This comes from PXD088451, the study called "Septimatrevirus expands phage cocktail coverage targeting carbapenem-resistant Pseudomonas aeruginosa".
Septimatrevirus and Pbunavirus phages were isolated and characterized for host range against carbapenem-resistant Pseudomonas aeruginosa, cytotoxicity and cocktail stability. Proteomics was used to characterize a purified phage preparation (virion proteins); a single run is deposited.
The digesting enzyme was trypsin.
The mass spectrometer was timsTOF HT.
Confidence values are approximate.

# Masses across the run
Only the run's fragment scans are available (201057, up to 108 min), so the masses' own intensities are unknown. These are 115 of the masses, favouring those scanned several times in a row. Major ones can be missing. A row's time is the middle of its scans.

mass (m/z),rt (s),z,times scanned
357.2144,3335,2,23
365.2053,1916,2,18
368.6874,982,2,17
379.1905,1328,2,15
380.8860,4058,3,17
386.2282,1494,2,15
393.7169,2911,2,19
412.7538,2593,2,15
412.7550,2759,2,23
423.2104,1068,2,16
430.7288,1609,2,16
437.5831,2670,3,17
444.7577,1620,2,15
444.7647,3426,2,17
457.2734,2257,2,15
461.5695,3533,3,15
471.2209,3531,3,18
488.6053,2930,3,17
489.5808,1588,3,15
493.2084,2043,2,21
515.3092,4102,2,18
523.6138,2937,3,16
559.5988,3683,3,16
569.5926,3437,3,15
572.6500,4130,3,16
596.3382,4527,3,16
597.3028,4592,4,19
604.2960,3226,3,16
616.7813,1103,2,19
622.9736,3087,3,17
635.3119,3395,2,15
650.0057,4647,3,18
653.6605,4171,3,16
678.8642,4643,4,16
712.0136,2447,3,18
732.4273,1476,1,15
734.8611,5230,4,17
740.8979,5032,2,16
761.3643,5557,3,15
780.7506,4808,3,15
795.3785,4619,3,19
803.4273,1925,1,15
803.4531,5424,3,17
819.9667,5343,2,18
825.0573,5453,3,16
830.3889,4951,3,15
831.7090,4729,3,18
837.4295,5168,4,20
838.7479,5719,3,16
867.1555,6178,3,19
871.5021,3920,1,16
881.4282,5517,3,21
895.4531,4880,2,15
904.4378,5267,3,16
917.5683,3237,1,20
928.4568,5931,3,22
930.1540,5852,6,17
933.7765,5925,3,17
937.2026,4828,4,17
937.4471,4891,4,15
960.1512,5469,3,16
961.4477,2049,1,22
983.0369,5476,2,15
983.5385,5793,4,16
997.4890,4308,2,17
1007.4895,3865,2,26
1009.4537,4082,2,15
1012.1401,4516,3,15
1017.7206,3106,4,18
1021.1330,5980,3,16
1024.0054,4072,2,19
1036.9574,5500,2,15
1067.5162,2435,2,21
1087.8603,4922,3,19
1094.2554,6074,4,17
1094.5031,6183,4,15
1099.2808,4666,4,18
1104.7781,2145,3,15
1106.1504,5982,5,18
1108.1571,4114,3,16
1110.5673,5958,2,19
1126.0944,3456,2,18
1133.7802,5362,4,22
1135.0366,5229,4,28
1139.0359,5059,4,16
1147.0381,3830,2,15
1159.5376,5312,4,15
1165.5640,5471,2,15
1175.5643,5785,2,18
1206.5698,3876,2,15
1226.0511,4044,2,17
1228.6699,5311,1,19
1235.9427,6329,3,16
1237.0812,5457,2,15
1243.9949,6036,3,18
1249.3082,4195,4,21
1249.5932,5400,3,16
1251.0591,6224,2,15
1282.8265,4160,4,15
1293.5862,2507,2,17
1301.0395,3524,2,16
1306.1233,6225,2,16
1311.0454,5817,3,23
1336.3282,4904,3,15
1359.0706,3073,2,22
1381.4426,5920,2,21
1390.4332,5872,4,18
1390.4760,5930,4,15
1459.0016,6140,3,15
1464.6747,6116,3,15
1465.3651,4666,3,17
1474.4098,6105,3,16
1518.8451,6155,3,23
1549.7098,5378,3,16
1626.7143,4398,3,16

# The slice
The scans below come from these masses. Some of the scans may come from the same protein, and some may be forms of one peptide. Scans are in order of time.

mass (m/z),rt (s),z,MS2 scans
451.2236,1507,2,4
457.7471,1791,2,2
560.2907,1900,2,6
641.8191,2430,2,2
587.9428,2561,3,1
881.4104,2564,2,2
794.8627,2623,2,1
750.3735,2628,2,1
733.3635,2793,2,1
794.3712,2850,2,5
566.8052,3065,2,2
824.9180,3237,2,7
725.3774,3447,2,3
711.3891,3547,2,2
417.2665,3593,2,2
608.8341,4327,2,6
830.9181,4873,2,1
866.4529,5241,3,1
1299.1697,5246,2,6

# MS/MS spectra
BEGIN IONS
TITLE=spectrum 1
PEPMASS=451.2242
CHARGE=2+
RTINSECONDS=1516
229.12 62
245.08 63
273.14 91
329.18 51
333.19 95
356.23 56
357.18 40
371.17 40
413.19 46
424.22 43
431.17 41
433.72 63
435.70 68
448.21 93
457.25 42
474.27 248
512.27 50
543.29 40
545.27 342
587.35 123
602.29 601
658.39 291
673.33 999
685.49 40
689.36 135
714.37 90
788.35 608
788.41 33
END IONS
Labelled peaks: 333.19 [y3], 448.21 [y4], 545.27 [y5], 273.14 [y5²⁺], 602.29 [y6], 673.33 [y7], 788.35 [y8], 229.12 [b2], 357.18 [b4], 329.18 [a4]
ID: LDAGPDASR (confidence 0.99)

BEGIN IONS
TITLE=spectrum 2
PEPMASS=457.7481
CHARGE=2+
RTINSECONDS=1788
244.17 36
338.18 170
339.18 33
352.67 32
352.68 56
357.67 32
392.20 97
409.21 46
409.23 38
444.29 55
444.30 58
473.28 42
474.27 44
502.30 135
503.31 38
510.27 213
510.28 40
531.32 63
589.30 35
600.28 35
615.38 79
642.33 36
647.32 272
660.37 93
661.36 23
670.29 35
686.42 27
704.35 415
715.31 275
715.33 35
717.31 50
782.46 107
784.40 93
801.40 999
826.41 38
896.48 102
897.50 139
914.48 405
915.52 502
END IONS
Labelled peaks: 510.27 [y4], 647.32 [y5], 704.35 [y6], 352.68 [y6²⁺], 801.40 [y7]
ID: LPGHTFSR (confidence 0.95)

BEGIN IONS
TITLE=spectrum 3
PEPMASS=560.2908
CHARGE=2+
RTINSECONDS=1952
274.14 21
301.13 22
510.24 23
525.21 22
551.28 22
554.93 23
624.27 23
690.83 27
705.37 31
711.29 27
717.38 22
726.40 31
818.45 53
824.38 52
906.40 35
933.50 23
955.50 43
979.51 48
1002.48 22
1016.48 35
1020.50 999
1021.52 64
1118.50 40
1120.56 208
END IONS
Labelled peaks: nothing assigned
ID: none found

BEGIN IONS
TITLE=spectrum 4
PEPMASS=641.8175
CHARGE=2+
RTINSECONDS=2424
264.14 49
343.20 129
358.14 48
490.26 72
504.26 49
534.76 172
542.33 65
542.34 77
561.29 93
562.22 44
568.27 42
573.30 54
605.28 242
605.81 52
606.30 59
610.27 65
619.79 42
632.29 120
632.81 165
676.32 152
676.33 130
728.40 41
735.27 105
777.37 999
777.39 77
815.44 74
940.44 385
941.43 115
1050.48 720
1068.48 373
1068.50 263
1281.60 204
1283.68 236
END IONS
Labelled peaks: 490.26 [y4], 605.28 [y5], 676.32 [y6], 777.37 [y7], 940.44 [y8], 1068.50 [y9], 534.76 [y9²⁺], 343.20 [b3], 1050.48 [y9-H2O], 632.81 [prec-H2O²⁺]
ID: TIQYTADSVER (confidence 0.99)

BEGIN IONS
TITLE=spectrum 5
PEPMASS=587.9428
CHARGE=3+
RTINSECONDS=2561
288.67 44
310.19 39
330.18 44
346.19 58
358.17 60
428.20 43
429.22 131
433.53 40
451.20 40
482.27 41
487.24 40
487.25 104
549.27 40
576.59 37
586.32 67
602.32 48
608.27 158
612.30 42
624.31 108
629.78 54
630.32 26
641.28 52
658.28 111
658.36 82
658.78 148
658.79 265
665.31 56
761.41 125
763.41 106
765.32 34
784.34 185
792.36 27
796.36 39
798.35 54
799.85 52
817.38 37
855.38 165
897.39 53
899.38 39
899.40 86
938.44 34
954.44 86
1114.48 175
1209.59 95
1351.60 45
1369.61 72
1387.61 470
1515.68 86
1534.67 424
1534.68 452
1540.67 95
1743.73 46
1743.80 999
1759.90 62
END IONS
Labelled peaks: 487.25 [y5], 624.31 [y6], 784.34 [y7], 855.38 [y8], 954.44 [y9], 1114.48 [y10], 608.27 [y11²⁺], 658.79 [y12²⁺], 1387.61 [y13], 1534.67 [y14], 817.38 [y15²⁺], 1369.61 [y13-H2O], 358.17 [b3-NH3], 630.32 [b6-H2O], 658.28 [b12-NH3²⁺], 1540.67 [b14-H2O], 658.78 [b12-NH3²⁺ M+1]
ID: QVFATTC[+57.0215]VAC[+57.0215]HGPEGK (confidence 0.99)

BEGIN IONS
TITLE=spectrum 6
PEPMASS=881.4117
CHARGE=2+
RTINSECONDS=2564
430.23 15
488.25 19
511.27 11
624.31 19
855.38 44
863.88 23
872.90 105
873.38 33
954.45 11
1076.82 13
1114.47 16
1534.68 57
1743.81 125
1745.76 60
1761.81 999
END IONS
Same neutral mass as scan 5, at another charge and at about the same time. The peaks in common include scan 5's y6, y8, y9, y10 and y14.
Labelled peaks: 430.23 [y4], 624.31 [y6], 855.38 [y8], 954.45 [y9], 1114.47 [y10], 1534.68 [y14], 872.90 [prec-NH3²⁺], 1761.81 [prec]
ID: QVFATTC[+57.0215]VAC[+57.0215]HGPEGK (confidence 0.90)

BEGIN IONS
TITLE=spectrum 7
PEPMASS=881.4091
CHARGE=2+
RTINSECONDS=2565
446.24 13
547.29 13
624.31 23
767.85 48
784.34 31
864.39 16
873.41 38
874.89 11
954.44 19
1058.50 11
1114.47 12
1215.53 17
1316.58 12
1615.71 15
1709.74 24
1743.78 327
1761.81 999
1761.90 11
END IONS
The same neutral mass as scan 5, at another charge and at about the same time. The peaks in common include scan 5's y6, y7, y9 and y10.
Labelled peaks: 624.31 [y6], 784.34 [y7], 954.44 [y9], 1114.47 [y10], 1215.53 [y11], 1316.58 [y12], 767.85 [y14²⁺], 446.24 [b4], 547.29 [b5], 1615.71 [b15], 1761.81 [prec]
ID: QVFATTC[+57.0215]VAC[+57.0215]HGPEGK (confidence 0.90)

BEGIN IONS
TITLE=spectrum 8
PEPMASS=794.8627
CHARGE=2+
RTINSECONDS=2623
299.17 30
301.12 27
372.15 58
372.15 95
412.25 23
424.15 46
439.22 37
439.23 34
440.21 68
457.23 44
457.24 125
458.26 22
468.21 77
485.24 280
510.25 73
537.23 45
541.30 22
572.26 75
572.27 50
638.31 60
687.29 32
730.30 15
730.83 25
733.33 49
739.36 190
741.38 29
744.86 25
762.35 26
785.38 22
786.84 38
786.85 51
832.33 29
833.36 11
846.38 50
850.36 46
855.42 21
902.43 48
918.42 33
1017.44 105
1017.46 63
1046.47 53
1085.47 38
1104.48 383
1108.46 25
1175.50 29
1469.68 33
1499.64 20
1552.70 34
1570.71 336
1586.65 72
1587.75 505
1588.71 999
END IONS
Labelled peaks: 439.22 [y3], 510.25 [y4], 638.31 [y5], 739.36 [y6], 902.43 [y7], 1017.46 [y8], 1104.48 [y9], 730.83 [y12²⁺], 372.15 [b4], 485.24 [b5], 572.27 [b6], 687.29 [b7], 850.36 [b8], 1499.64 [y13-H2O], 468.21 [b5-NH3], 457.24 [a5], 1588.71 [prec]
ID: AGENISN[+0.9840]YTQAYEK (confidence 0.99)

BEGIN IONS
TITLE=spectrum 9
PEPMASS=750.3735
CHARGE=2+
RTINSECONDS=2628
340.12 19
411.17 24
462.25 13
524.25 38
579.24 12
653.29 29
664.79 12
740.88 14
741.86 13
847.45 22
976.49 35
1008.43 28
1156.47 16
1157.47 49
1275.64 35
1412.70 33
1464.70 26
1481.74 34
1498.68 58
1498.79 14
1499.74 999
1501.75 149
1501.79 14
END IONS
Labelled peaks: 462.25 [y4], 847.45 [y8], 976.49 [y9], 1275.64 [y12], 1412.70 [y13], 340.12 [b3], 411.17 [b4], 524.25 [b5], 653.29 [b6], 741.86 [prec-NH3²⁺], 1499.74 [prec]
ID: SHDALESNALSVEK (confidence 0.99)

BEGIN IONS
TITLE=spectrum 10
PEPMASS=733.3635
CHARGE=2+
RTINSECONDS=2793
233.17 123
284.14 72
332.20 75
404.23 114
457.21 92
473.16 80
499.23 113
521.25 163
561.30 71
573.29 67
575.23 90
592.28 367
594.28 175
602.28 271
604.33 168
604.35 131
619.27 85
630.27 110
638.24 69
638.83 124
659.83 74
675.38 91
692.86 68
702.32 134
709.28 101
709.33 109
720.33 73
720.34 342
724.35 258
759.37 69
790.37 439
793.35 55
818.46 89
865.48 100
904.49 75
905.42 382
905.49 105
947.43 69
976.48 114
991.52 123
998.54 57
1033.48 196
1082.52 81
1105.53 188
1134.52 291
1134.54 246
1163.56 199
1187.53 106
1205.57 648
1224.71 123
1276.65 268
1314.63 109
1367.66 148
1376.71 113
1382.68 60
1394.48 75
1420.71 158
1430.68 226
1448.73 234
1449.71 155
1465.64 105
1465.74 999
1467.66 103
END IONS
Labelled peaks: 404.23 [y4], 604.33 [y6], 675.38 [y7], 904.49 [y10], 991.52 [y11], 1163.56 [y13], 1276.65 [y14], 638.83 [y14²⁺], 790.37 [b9], 573.29 [y13-H2O²⁺], 630.27 [b7-H2O], 724.35 [prec-NH3²⁺], 905.49 [y10 M+1]
ID: STLGDSSAAASITAGR isolated at M+1 (confidence 0.75) / something else (confidence 0.25)

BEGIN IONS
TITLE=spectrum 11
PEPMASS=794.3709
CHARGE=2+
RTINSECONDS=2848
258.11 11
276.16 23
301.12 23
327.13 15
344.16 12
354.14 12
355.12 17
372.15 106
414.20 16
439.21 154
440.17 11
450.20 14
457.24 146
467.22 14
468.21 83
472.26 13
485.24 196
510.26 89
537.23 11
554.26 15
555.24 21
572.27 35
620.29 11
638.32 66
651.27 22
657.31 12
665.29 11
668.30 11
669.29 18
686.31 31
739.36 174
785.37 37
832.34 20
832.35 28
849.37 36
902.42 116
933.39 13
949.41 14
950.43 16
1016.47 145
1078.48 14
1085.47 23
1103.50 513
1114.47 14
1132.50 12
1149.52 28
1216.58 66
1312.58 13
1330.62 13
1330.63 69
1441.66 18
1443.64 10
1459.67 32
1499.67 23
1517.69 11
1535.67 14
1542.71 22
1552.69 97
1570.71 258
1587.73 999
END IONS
Against scan 8, this peptide measures about 0.98 Da lighter. Recurring here: scan 8's b4, b5, b6, y3, y4, y5, y6 and y7. Moved by the same mass: scan 8's b7 to 686.31, b8 to 849.37, y8 to 1016.47, y9 to 1103.50.
Labelled peaks: 276.16 [y2], 439.21 [y3], 510.26 [y4], 638.32 [y5], 739.36 [y6], 902.42 [y7], 1016.47 [y8], 1103.50 [y9], 1216.58 [y10], 1330.62 [y11], 1459.67 [y12], 258.11 [b3], 372.15 [b4], 485.24 [b5], 572.27 [b6], 686.31 [b7], 849.37 [b8], 950.43 [b9], 1078.48 [b10], 1149.52 [b11], 1312.58 [b12], 657.31 [y11-NH3²⁺], 1441.66 [y12-H2O], 1499.67 [y13-NH3], 354.14 [b4-H2O], 355.12 [b4-NH3], 467.22 [b5-H2O], 468.21 [b5-NH3], 554.26 [b6-H2O], 555.24 [b6-NH3], 668.30 [b7-H2O], 669.29 [b7-NH3], 832.34 [b8-NH3], 933.39 [b9-NH3], 1132.50 [b11-NH3], 344.16 [a4], 457.24 [a5], 785.37 [prec-H2O²⁺], 1587.73 [prec], 301.12 [int GEN], 414.20 [int GENI]
ID: AGENISNYTQAYEK (confidence 0.99)

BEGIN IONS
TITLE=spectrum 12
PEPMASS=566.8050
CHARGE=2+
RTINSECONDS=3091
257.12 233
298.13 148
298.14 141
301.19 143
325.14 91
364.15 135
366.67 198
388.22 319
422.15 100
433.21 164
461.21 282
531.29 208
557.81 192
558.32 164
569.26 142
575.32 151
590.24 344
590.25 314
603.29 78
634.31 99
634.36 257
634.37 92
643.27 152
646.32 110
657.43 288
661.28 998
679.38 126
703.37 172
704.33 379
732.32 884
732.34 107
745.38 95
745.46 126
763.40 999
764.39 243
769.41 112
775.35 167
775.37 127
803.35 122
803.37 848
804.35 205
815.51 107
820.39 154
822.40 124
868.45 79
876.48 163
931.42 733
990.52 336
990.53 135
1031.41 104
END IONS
Labelled peaks: 301.19 [y3], 388.22 [y4], 634.36 [y6], 763.40 [y7], 876.48 [y8], 990.53 [y9], 531.29 [y10²⁺], 257.12 [b3], 646.32 [b6], 745.38 [b7]
ID: AANIEFVSPGK (confidence 0.99)

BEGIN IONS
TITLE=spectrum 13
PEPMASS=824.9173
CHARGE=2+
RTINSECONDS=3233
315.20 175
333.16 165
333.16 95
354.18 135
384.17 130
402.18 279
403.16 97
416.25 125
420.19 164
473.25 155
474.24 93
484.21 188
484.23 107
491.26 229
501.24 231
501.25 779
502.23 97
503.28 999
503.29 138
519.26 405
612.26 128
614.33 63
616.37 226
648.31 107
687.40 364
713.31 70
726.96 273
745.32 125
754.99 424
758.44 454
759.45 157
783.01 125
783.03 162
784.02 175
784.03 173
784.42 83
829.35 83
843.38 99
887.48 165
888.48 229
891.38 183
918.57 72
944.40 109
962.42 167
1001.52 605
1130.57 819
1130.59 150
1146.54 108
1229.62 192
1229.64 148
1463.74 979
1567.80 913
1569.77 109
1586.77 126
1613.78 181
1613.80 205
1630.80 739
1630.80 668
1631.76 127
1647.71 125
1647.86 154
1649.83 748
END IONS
Labelled peaks: 315.20 [y3], 416.25 [y4], 503.28 [y5], 616.37 [y6], 687.40 [y7], 758.44 [y8], 887.48 [y9], 1001.52 [y10], 1130.57 [y11], 1229.64 [y12], 1463.74 [y14], 333.16 [b3], 420.19 [b4], 519.26 [b5], 648.31 [b6], 891.38 [b8], 962.42 [b9], 1146.54 [b11], 402.18 [b4-H2O], 403.16 [b4-NH3], 501.25 [b5-H2O], 502.23 [b5-NH3], 745.32 [b7-NH3], 944.40 [b9-H2O], 491.26 [a5]
ID: ANFSVENEAAISTAPK (confidence 0.99)

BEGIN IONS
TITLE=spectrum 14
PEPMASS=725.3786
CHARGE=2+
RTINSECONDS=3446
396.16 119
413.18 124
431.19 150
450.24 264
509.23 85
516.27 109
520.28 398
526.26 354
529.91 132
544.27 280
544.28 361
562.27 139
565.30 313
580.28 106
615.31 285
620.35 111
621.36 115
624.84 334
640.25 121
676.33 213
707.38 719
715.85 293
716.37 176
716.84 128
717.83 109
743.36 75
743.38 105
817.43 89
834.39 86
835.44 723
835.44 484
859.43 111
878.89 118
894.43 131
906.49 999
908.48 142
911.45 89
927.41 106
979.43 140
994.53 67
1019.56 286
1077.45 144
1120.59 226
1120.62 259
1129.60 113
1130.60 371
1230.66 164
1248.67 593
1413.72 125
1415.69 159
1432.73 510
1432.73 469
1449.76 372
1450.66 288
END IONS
Labelled peaks: 450.24 [y3], 620.35 [y5], 707.38 [y6], 835.44 [y7], 906.49 [y8], 1019.56 [y9], 1120.62 [y10], 1248.67 [y11], 624.84 [y11²⁺], 431.19 [b4], 544.27 [b5], 615.31 [b6], 743.36 [b7], 817.43 [y7-H2O], 1230.66 [y11-H2O], 413.18 [b4-H2O], 526.26 [b5-H2O], 716.37 [prec-H2O²⁺]
ID: SNQTLAQSVAQFR (confidence 0.99)

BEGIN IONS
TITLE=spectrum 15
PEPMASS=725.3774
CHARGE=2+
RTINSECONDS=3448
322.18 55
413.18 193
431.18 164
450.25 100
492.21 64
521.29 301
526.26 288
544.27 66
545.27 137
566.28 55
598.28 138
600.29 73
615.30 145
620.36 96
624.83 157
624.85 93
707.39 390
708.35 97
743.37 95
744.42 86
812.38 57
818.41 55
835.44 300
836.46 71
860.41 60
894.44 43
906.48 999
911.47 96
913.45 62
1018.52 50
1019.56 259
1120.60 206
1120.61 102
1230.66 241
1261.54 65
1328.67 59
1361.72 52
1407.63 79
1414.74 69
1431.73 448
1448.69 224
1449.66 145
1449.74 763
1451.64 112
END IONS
The same precursor as scan 14 and at about the same time. Recurring here: that scan's y3, y5, y6, y7, y8, y9, y10 and y11²⁺.
Labelled peaks: 322.18 [y2], 450.25 [y3], 521.29 [y4], 620.36 [y5], 707.39 [y6], 835.44 [y7], 906.48 [y8], 1019.56 [y9], 1120.61 [y10], 624.83 [y11²⁺], 431.18 [b4], 544.27 [b5], 615.30 [b6], 743.37 [b7], 818.41 [y7-NH3], 1230.66 [y11-H2O], 413.18 [b4-H2O], 526.26 [b5-H2O], 598.28 [b6-NH3], 812.38 [b8-H2O], 911.47 [b9-H2O], 1449.74 [prec]
ID: SNQTLAQSVAQFR (confidence 0.99)

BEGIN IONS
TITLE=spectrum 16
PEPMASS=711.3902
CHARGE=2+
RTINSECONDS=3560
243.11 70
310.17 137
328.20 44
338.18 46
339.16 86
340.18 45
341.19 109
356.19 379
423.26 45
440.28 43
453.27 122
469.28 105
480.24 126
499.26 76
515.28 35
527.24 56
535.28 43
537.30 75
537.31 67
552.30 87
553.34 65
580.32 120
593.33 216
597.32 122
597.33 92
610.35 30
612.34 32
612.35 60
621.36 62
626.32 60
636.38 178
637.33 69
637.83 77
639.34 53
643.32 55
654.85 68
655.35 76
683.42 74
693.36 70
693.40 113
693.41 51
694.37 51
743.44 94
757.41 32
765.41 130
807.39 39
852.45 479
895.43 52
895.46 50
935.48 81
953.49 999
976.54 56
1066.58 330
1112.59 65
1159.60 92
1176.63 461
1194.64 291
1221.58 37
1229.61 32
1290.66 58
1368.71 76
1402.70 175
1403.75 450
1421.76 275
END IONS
Labelled peaks: 310.17 [y2], 423.26 [y3], 537.30 [y4], 636.38 [y5], 765.41 [y6], 852.45 [y7], 953.49 [y8], 1066.58 [y9], 1194.64 [y10], 654.85 [y11²⁺], 356.19 [b3], 469.28 [b4], 1112.59 [b10], 935.48 [y8-H2O], 1176.63 [y10-H2O], 1290.66 [y11-H2O], 338.18 [b3-H2O], 339.16 [b3-NH3], 552.30 [b5-H2O], 639.34 [b6-H2O], 328.20 [a3], 1421.76 [prec], 243.11 [int NQ], 655.35 [y11²⁺ M+1]
ID: LNQLTSEVNLYK (confidence 0.99)

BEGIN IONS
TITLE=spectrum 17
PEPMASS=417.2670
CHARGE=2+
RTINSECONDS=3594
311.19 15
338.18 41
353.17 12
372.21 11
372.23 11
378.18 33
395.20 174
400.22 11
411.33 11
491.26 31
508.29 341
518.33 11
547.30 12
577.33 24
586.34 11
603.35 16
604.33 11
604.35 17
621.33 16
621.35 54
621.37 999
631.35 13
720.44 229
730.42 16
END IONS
Labelled peaks: 338.18 [y2], 395.20 [y3], 508.29 [y4], 621.37 [y5], 311.19 [y5²⁺], 720.44 [y6], 378.18 [y3-NH3], 491.26 [y4-NH3], 604.35 [y5-NH3]
ID: LVLIGYR (confidence 0.95)

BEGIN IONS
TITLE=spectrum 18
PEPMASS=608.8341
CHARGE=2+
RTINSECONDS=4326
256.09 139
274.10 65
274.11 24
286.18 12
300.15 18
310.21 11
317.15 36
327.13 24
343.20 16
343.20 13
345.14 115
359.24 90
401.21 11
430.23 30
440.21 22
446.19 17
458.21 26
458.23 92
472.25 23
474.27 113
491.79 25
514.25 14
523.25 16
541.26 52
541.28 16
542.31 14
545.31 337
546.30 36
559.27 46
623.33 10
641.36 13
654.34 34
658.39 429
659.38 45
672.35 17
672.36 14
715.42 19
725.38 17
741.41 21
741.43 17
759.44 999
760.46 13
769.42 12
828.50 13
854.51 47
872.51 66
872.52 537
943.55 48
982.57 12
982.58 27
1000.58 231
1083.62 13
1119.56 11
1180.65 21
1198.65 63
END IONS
Labelled peaks: 359.24 [y3], 474.27 [y4], 545.31 [y5], 658.39 [y6], 759.44 [y7], 872.52 [y8], 943.55 [y9], 1000.58 [y10], 274.10 [b3], 345.14 [b4], 458.23 [b5], 559.27 [b6], 672.36 [b7], 641.36 [y6-NH3], 741.43 [y7-H2O], 854.51 [y8-H2O], 982.57 [y10-H2O], 491.79 [y10-H2O²⁺], 1083.62 [y11-H2O], 256.09 [b3-H2O], 327.13 [b4-H2O], 440.21 [b5-H2O], 541.26 [b6-H2O], 654.34 [b7-H2O], 725.38 [b8-H2O], 317.15 [a4], 430.23 [a5], 286.18 [int ALT], 300.15 [int LAD], 343.20 [int TGAL]
ID: DTGALTLADALR (confidence 0.99)

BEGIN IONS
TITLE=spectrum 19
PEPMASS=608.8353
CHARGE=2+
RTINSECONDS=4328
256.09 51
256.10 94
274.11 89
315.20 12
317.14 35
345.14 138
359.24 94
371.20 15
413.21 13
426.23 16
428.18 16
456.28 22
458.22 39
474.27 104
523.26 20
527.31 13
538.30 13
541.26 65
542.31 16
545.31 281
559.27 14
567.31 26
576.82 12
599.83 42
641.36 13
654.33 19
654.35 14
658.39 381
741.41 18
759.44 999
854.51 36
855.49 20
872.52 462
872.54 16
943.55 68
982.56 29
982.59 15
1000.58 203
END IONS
The same precursor as scan 18 and at about the same time. Shared peaks include that scan's y3, y4, y5, y6, y7, y8, y9 and y10.
Labelled peaks: 359.24 [y3], 474.27 [y4], 545.31 [y5], 658.39 [y6], 759.44 [y7], 872.52 [y8], 943.55 [y9], 1000.58 [y10], 274.11 [b3], 345.14 [b4], 458.22 [b5], 559.27 [b6], 641.36 [y6-NH3], 741.41 [y7-H2O], 854.51 [y8-H2O], 855.49 [y8-NH3], 982.56 [y10-H2O], 542.31 [y11-H2O²⁺], 256.09 [b3-H2O], 541.26 [b6-H2O], 654.35 [b7-H2O], 599.83 [prec-H2O²⁺], 371.20 [int LADA]
ID: DTGALTLADALR (confidence 0.99)

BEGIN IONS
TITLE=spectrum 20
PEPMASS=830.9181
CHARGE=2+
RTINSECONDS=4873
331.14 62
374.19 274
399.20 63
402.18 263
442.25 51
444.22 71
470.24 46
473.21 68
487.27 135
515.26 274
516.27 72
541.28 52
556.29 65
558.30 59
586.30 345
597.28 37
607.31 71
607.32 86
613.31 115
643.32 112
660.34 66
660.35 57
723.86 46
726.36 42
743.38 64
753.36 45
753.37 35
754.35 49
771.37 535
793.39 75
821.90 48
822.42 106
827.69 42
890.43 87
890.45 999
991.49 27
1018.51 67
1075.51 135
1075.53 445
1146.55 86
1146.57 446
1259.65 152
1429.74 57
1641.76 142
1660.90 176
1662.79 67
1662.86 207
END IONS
Labelled peaks: 607.32 [y5], 890.45 [y7], 1018.51 [y8], 1075.53 [y9], 1146.57 [y10], 1259.65 [y11], 402.18 [b4], 515.26 [b5], 586.30 [b6], 643.32 [b7], 771.37 [b8], 753.37 [b8-H2O], 754.35 [b8-NH3], 374.19 [a4], 487.27 [a5], 558.30 [a6], 743.38 [a8], 821.90 [prec-H2O²⁺], 331.14 [int SGW], 444.22 [int SGWI]
ID: ASGWIAGQPWGFEVR (confidence 0.99)

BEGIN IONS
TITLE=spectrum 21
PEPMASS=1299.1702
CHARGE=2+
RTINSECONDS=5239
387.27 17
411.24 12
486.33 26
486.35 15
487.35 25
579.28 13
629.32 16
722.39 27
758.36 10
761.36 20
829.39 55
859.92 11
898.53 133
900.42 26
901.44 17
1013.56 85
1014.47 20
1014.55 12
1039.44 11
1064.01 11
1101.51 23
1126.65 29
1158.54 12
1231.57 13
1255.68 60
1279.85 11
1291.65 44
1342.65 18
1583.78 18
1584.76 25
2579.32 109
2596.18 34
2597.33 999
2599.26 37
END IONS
Labelled peaks: 387.27 [y3], 486.35 [y4], 898.53 [y8], 1013.56 [y9], 1126.65 [y10], 1255.68 [y11], 629.32 [b6], 758.36 [b7], 829.39 [b8], 900.42 [b9], 1014.47 [b10], 1101.51 [b11], 1158.54 [b12], 1342.65 [b14], 1584.76 [b16], 2597.33 [prec]
ID: SAEVLEEAANSGAIELDPDTVVVLR (confidence 0.99)

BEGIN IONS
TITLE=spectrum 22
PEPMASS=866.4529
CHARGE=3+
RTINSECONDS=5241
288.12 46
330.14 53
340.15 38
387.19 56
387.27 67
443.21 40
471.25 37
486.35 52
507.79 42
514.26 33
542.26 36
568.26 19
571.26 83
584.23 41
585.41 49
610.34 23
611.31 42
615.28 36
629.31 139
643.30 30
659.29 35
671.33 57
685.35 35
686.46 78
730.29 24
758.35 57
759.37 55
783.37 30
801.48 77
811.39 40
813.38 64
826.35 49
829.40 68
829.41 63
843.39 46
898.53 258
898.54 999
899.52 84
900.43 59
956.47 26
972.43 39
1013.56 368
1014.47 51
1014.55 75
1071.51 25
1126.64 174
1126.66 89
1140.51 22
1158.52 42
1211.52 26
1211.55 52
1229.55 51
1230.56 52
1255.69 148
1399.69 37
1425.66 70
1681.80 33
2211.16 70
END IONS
The same neutral mass as scan 21, at another charge and at about the same time. The peaks in common include scan 21's b10, b12, y3, y4, y8, y9, y10 and y11.
Labelled peaks: 387.27 [y3], 486.35 [y4], 585.41 [y5], 686.46 [y6], 801.48 [y7], 898.54 [y8], 1013.56 [y9], 1126.64 [y10], 1255.69 [y11], 2211.16 [y21], 288.12 [b3], 387.19 [b4], 629.31 [b6], 758.35 [b7], 829.40 [b8], 900.43 [b9], 1014.47 [b10], 1158.52 [b12], 1229.55 [b13], 611.31 [b6-H2O], 811.39 [b8-H2O], 1140.51 [b12-H2O], 1211.55 [b13-H2O], 1681.80 [b17-H2O], 330.14 [int ANSG], 443.21 [int LEEA], 1230.56 [b13 M+1]
ID: SAEVLEEAANSGAIELDPDTVVVLR (confidence 0.99)

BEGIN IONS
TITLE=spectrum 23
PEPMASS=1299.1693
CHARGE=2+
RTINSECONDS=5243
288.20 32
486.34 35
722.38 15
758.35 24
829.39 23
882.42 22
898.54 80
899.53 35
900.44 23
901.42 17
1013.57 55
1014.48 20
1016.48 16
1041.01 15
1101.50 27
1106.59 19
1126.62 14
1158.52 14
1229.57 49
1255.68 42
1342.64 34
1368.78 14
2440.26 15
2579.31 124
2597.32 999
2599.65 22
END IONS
The same precursor as scan 21 and at about the same time. Recurring here: that scan's b10, b11, b12, b14, y4, y8, y9 and y11.
Labelled peaks: 288.20 [y2], 486.34 [y4], 898.54 [y8], 1013.57 [y9], 1255.68 [y11], 1368.78 [y12], 758.35 [b7], 829.39 [b8], 900.44 [b9], 1014.48 [b10], 1101.50 [b11], 1158.52 [b12], 1229.57 [b13], 1342.64 [b14], 1041.01 [y20-NH3²⁺], 882.42 [b9-H2O], 2597.32 [prec]
ID: SAEVLEEAANSGAIELDPDTVVVLR (confidence 0.99)

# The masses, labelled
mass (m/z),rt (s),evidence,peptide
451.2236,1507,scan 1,LDAGPDASR
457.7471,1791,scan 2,LPGHTFSR
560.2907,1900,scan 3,unknown
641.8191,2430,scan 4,TIQYTADSVER
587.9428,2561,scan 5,QVFATTC[+57.0215]VAC[+57.0215]HGPEGK
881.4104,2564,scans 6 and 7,QVFATTC[+57.0215]VAC[+57.0215]HGPEGK
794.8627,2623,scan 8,AGENISN[+0.9840]YTQAYEK
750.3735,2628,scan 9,SHDALESNALSVEK
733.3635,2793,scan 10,STLGDSSAAASITAGR isolated at M+1 (uncertain)
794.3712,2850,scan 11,AGENISNYTQAYEK
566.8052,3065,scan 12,AANIEFVSPGK
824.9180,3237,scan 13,ANFSVENEAAISTAPK
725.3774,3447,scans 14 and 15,SNQTLAQSVAQFR
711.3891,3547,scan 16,LNQLTSEVNLYK
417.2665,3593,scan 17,LVLIGYR
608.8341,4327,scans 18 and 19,DTGALTLADALR
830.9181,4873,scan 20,ASGWIAGQPWGFEVR
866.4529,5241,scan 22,SAEVLEEAANSGAIELDPDTVVVLR
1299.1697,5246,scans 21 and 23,SAEVLEEAANSGAIELDPDTVVVLR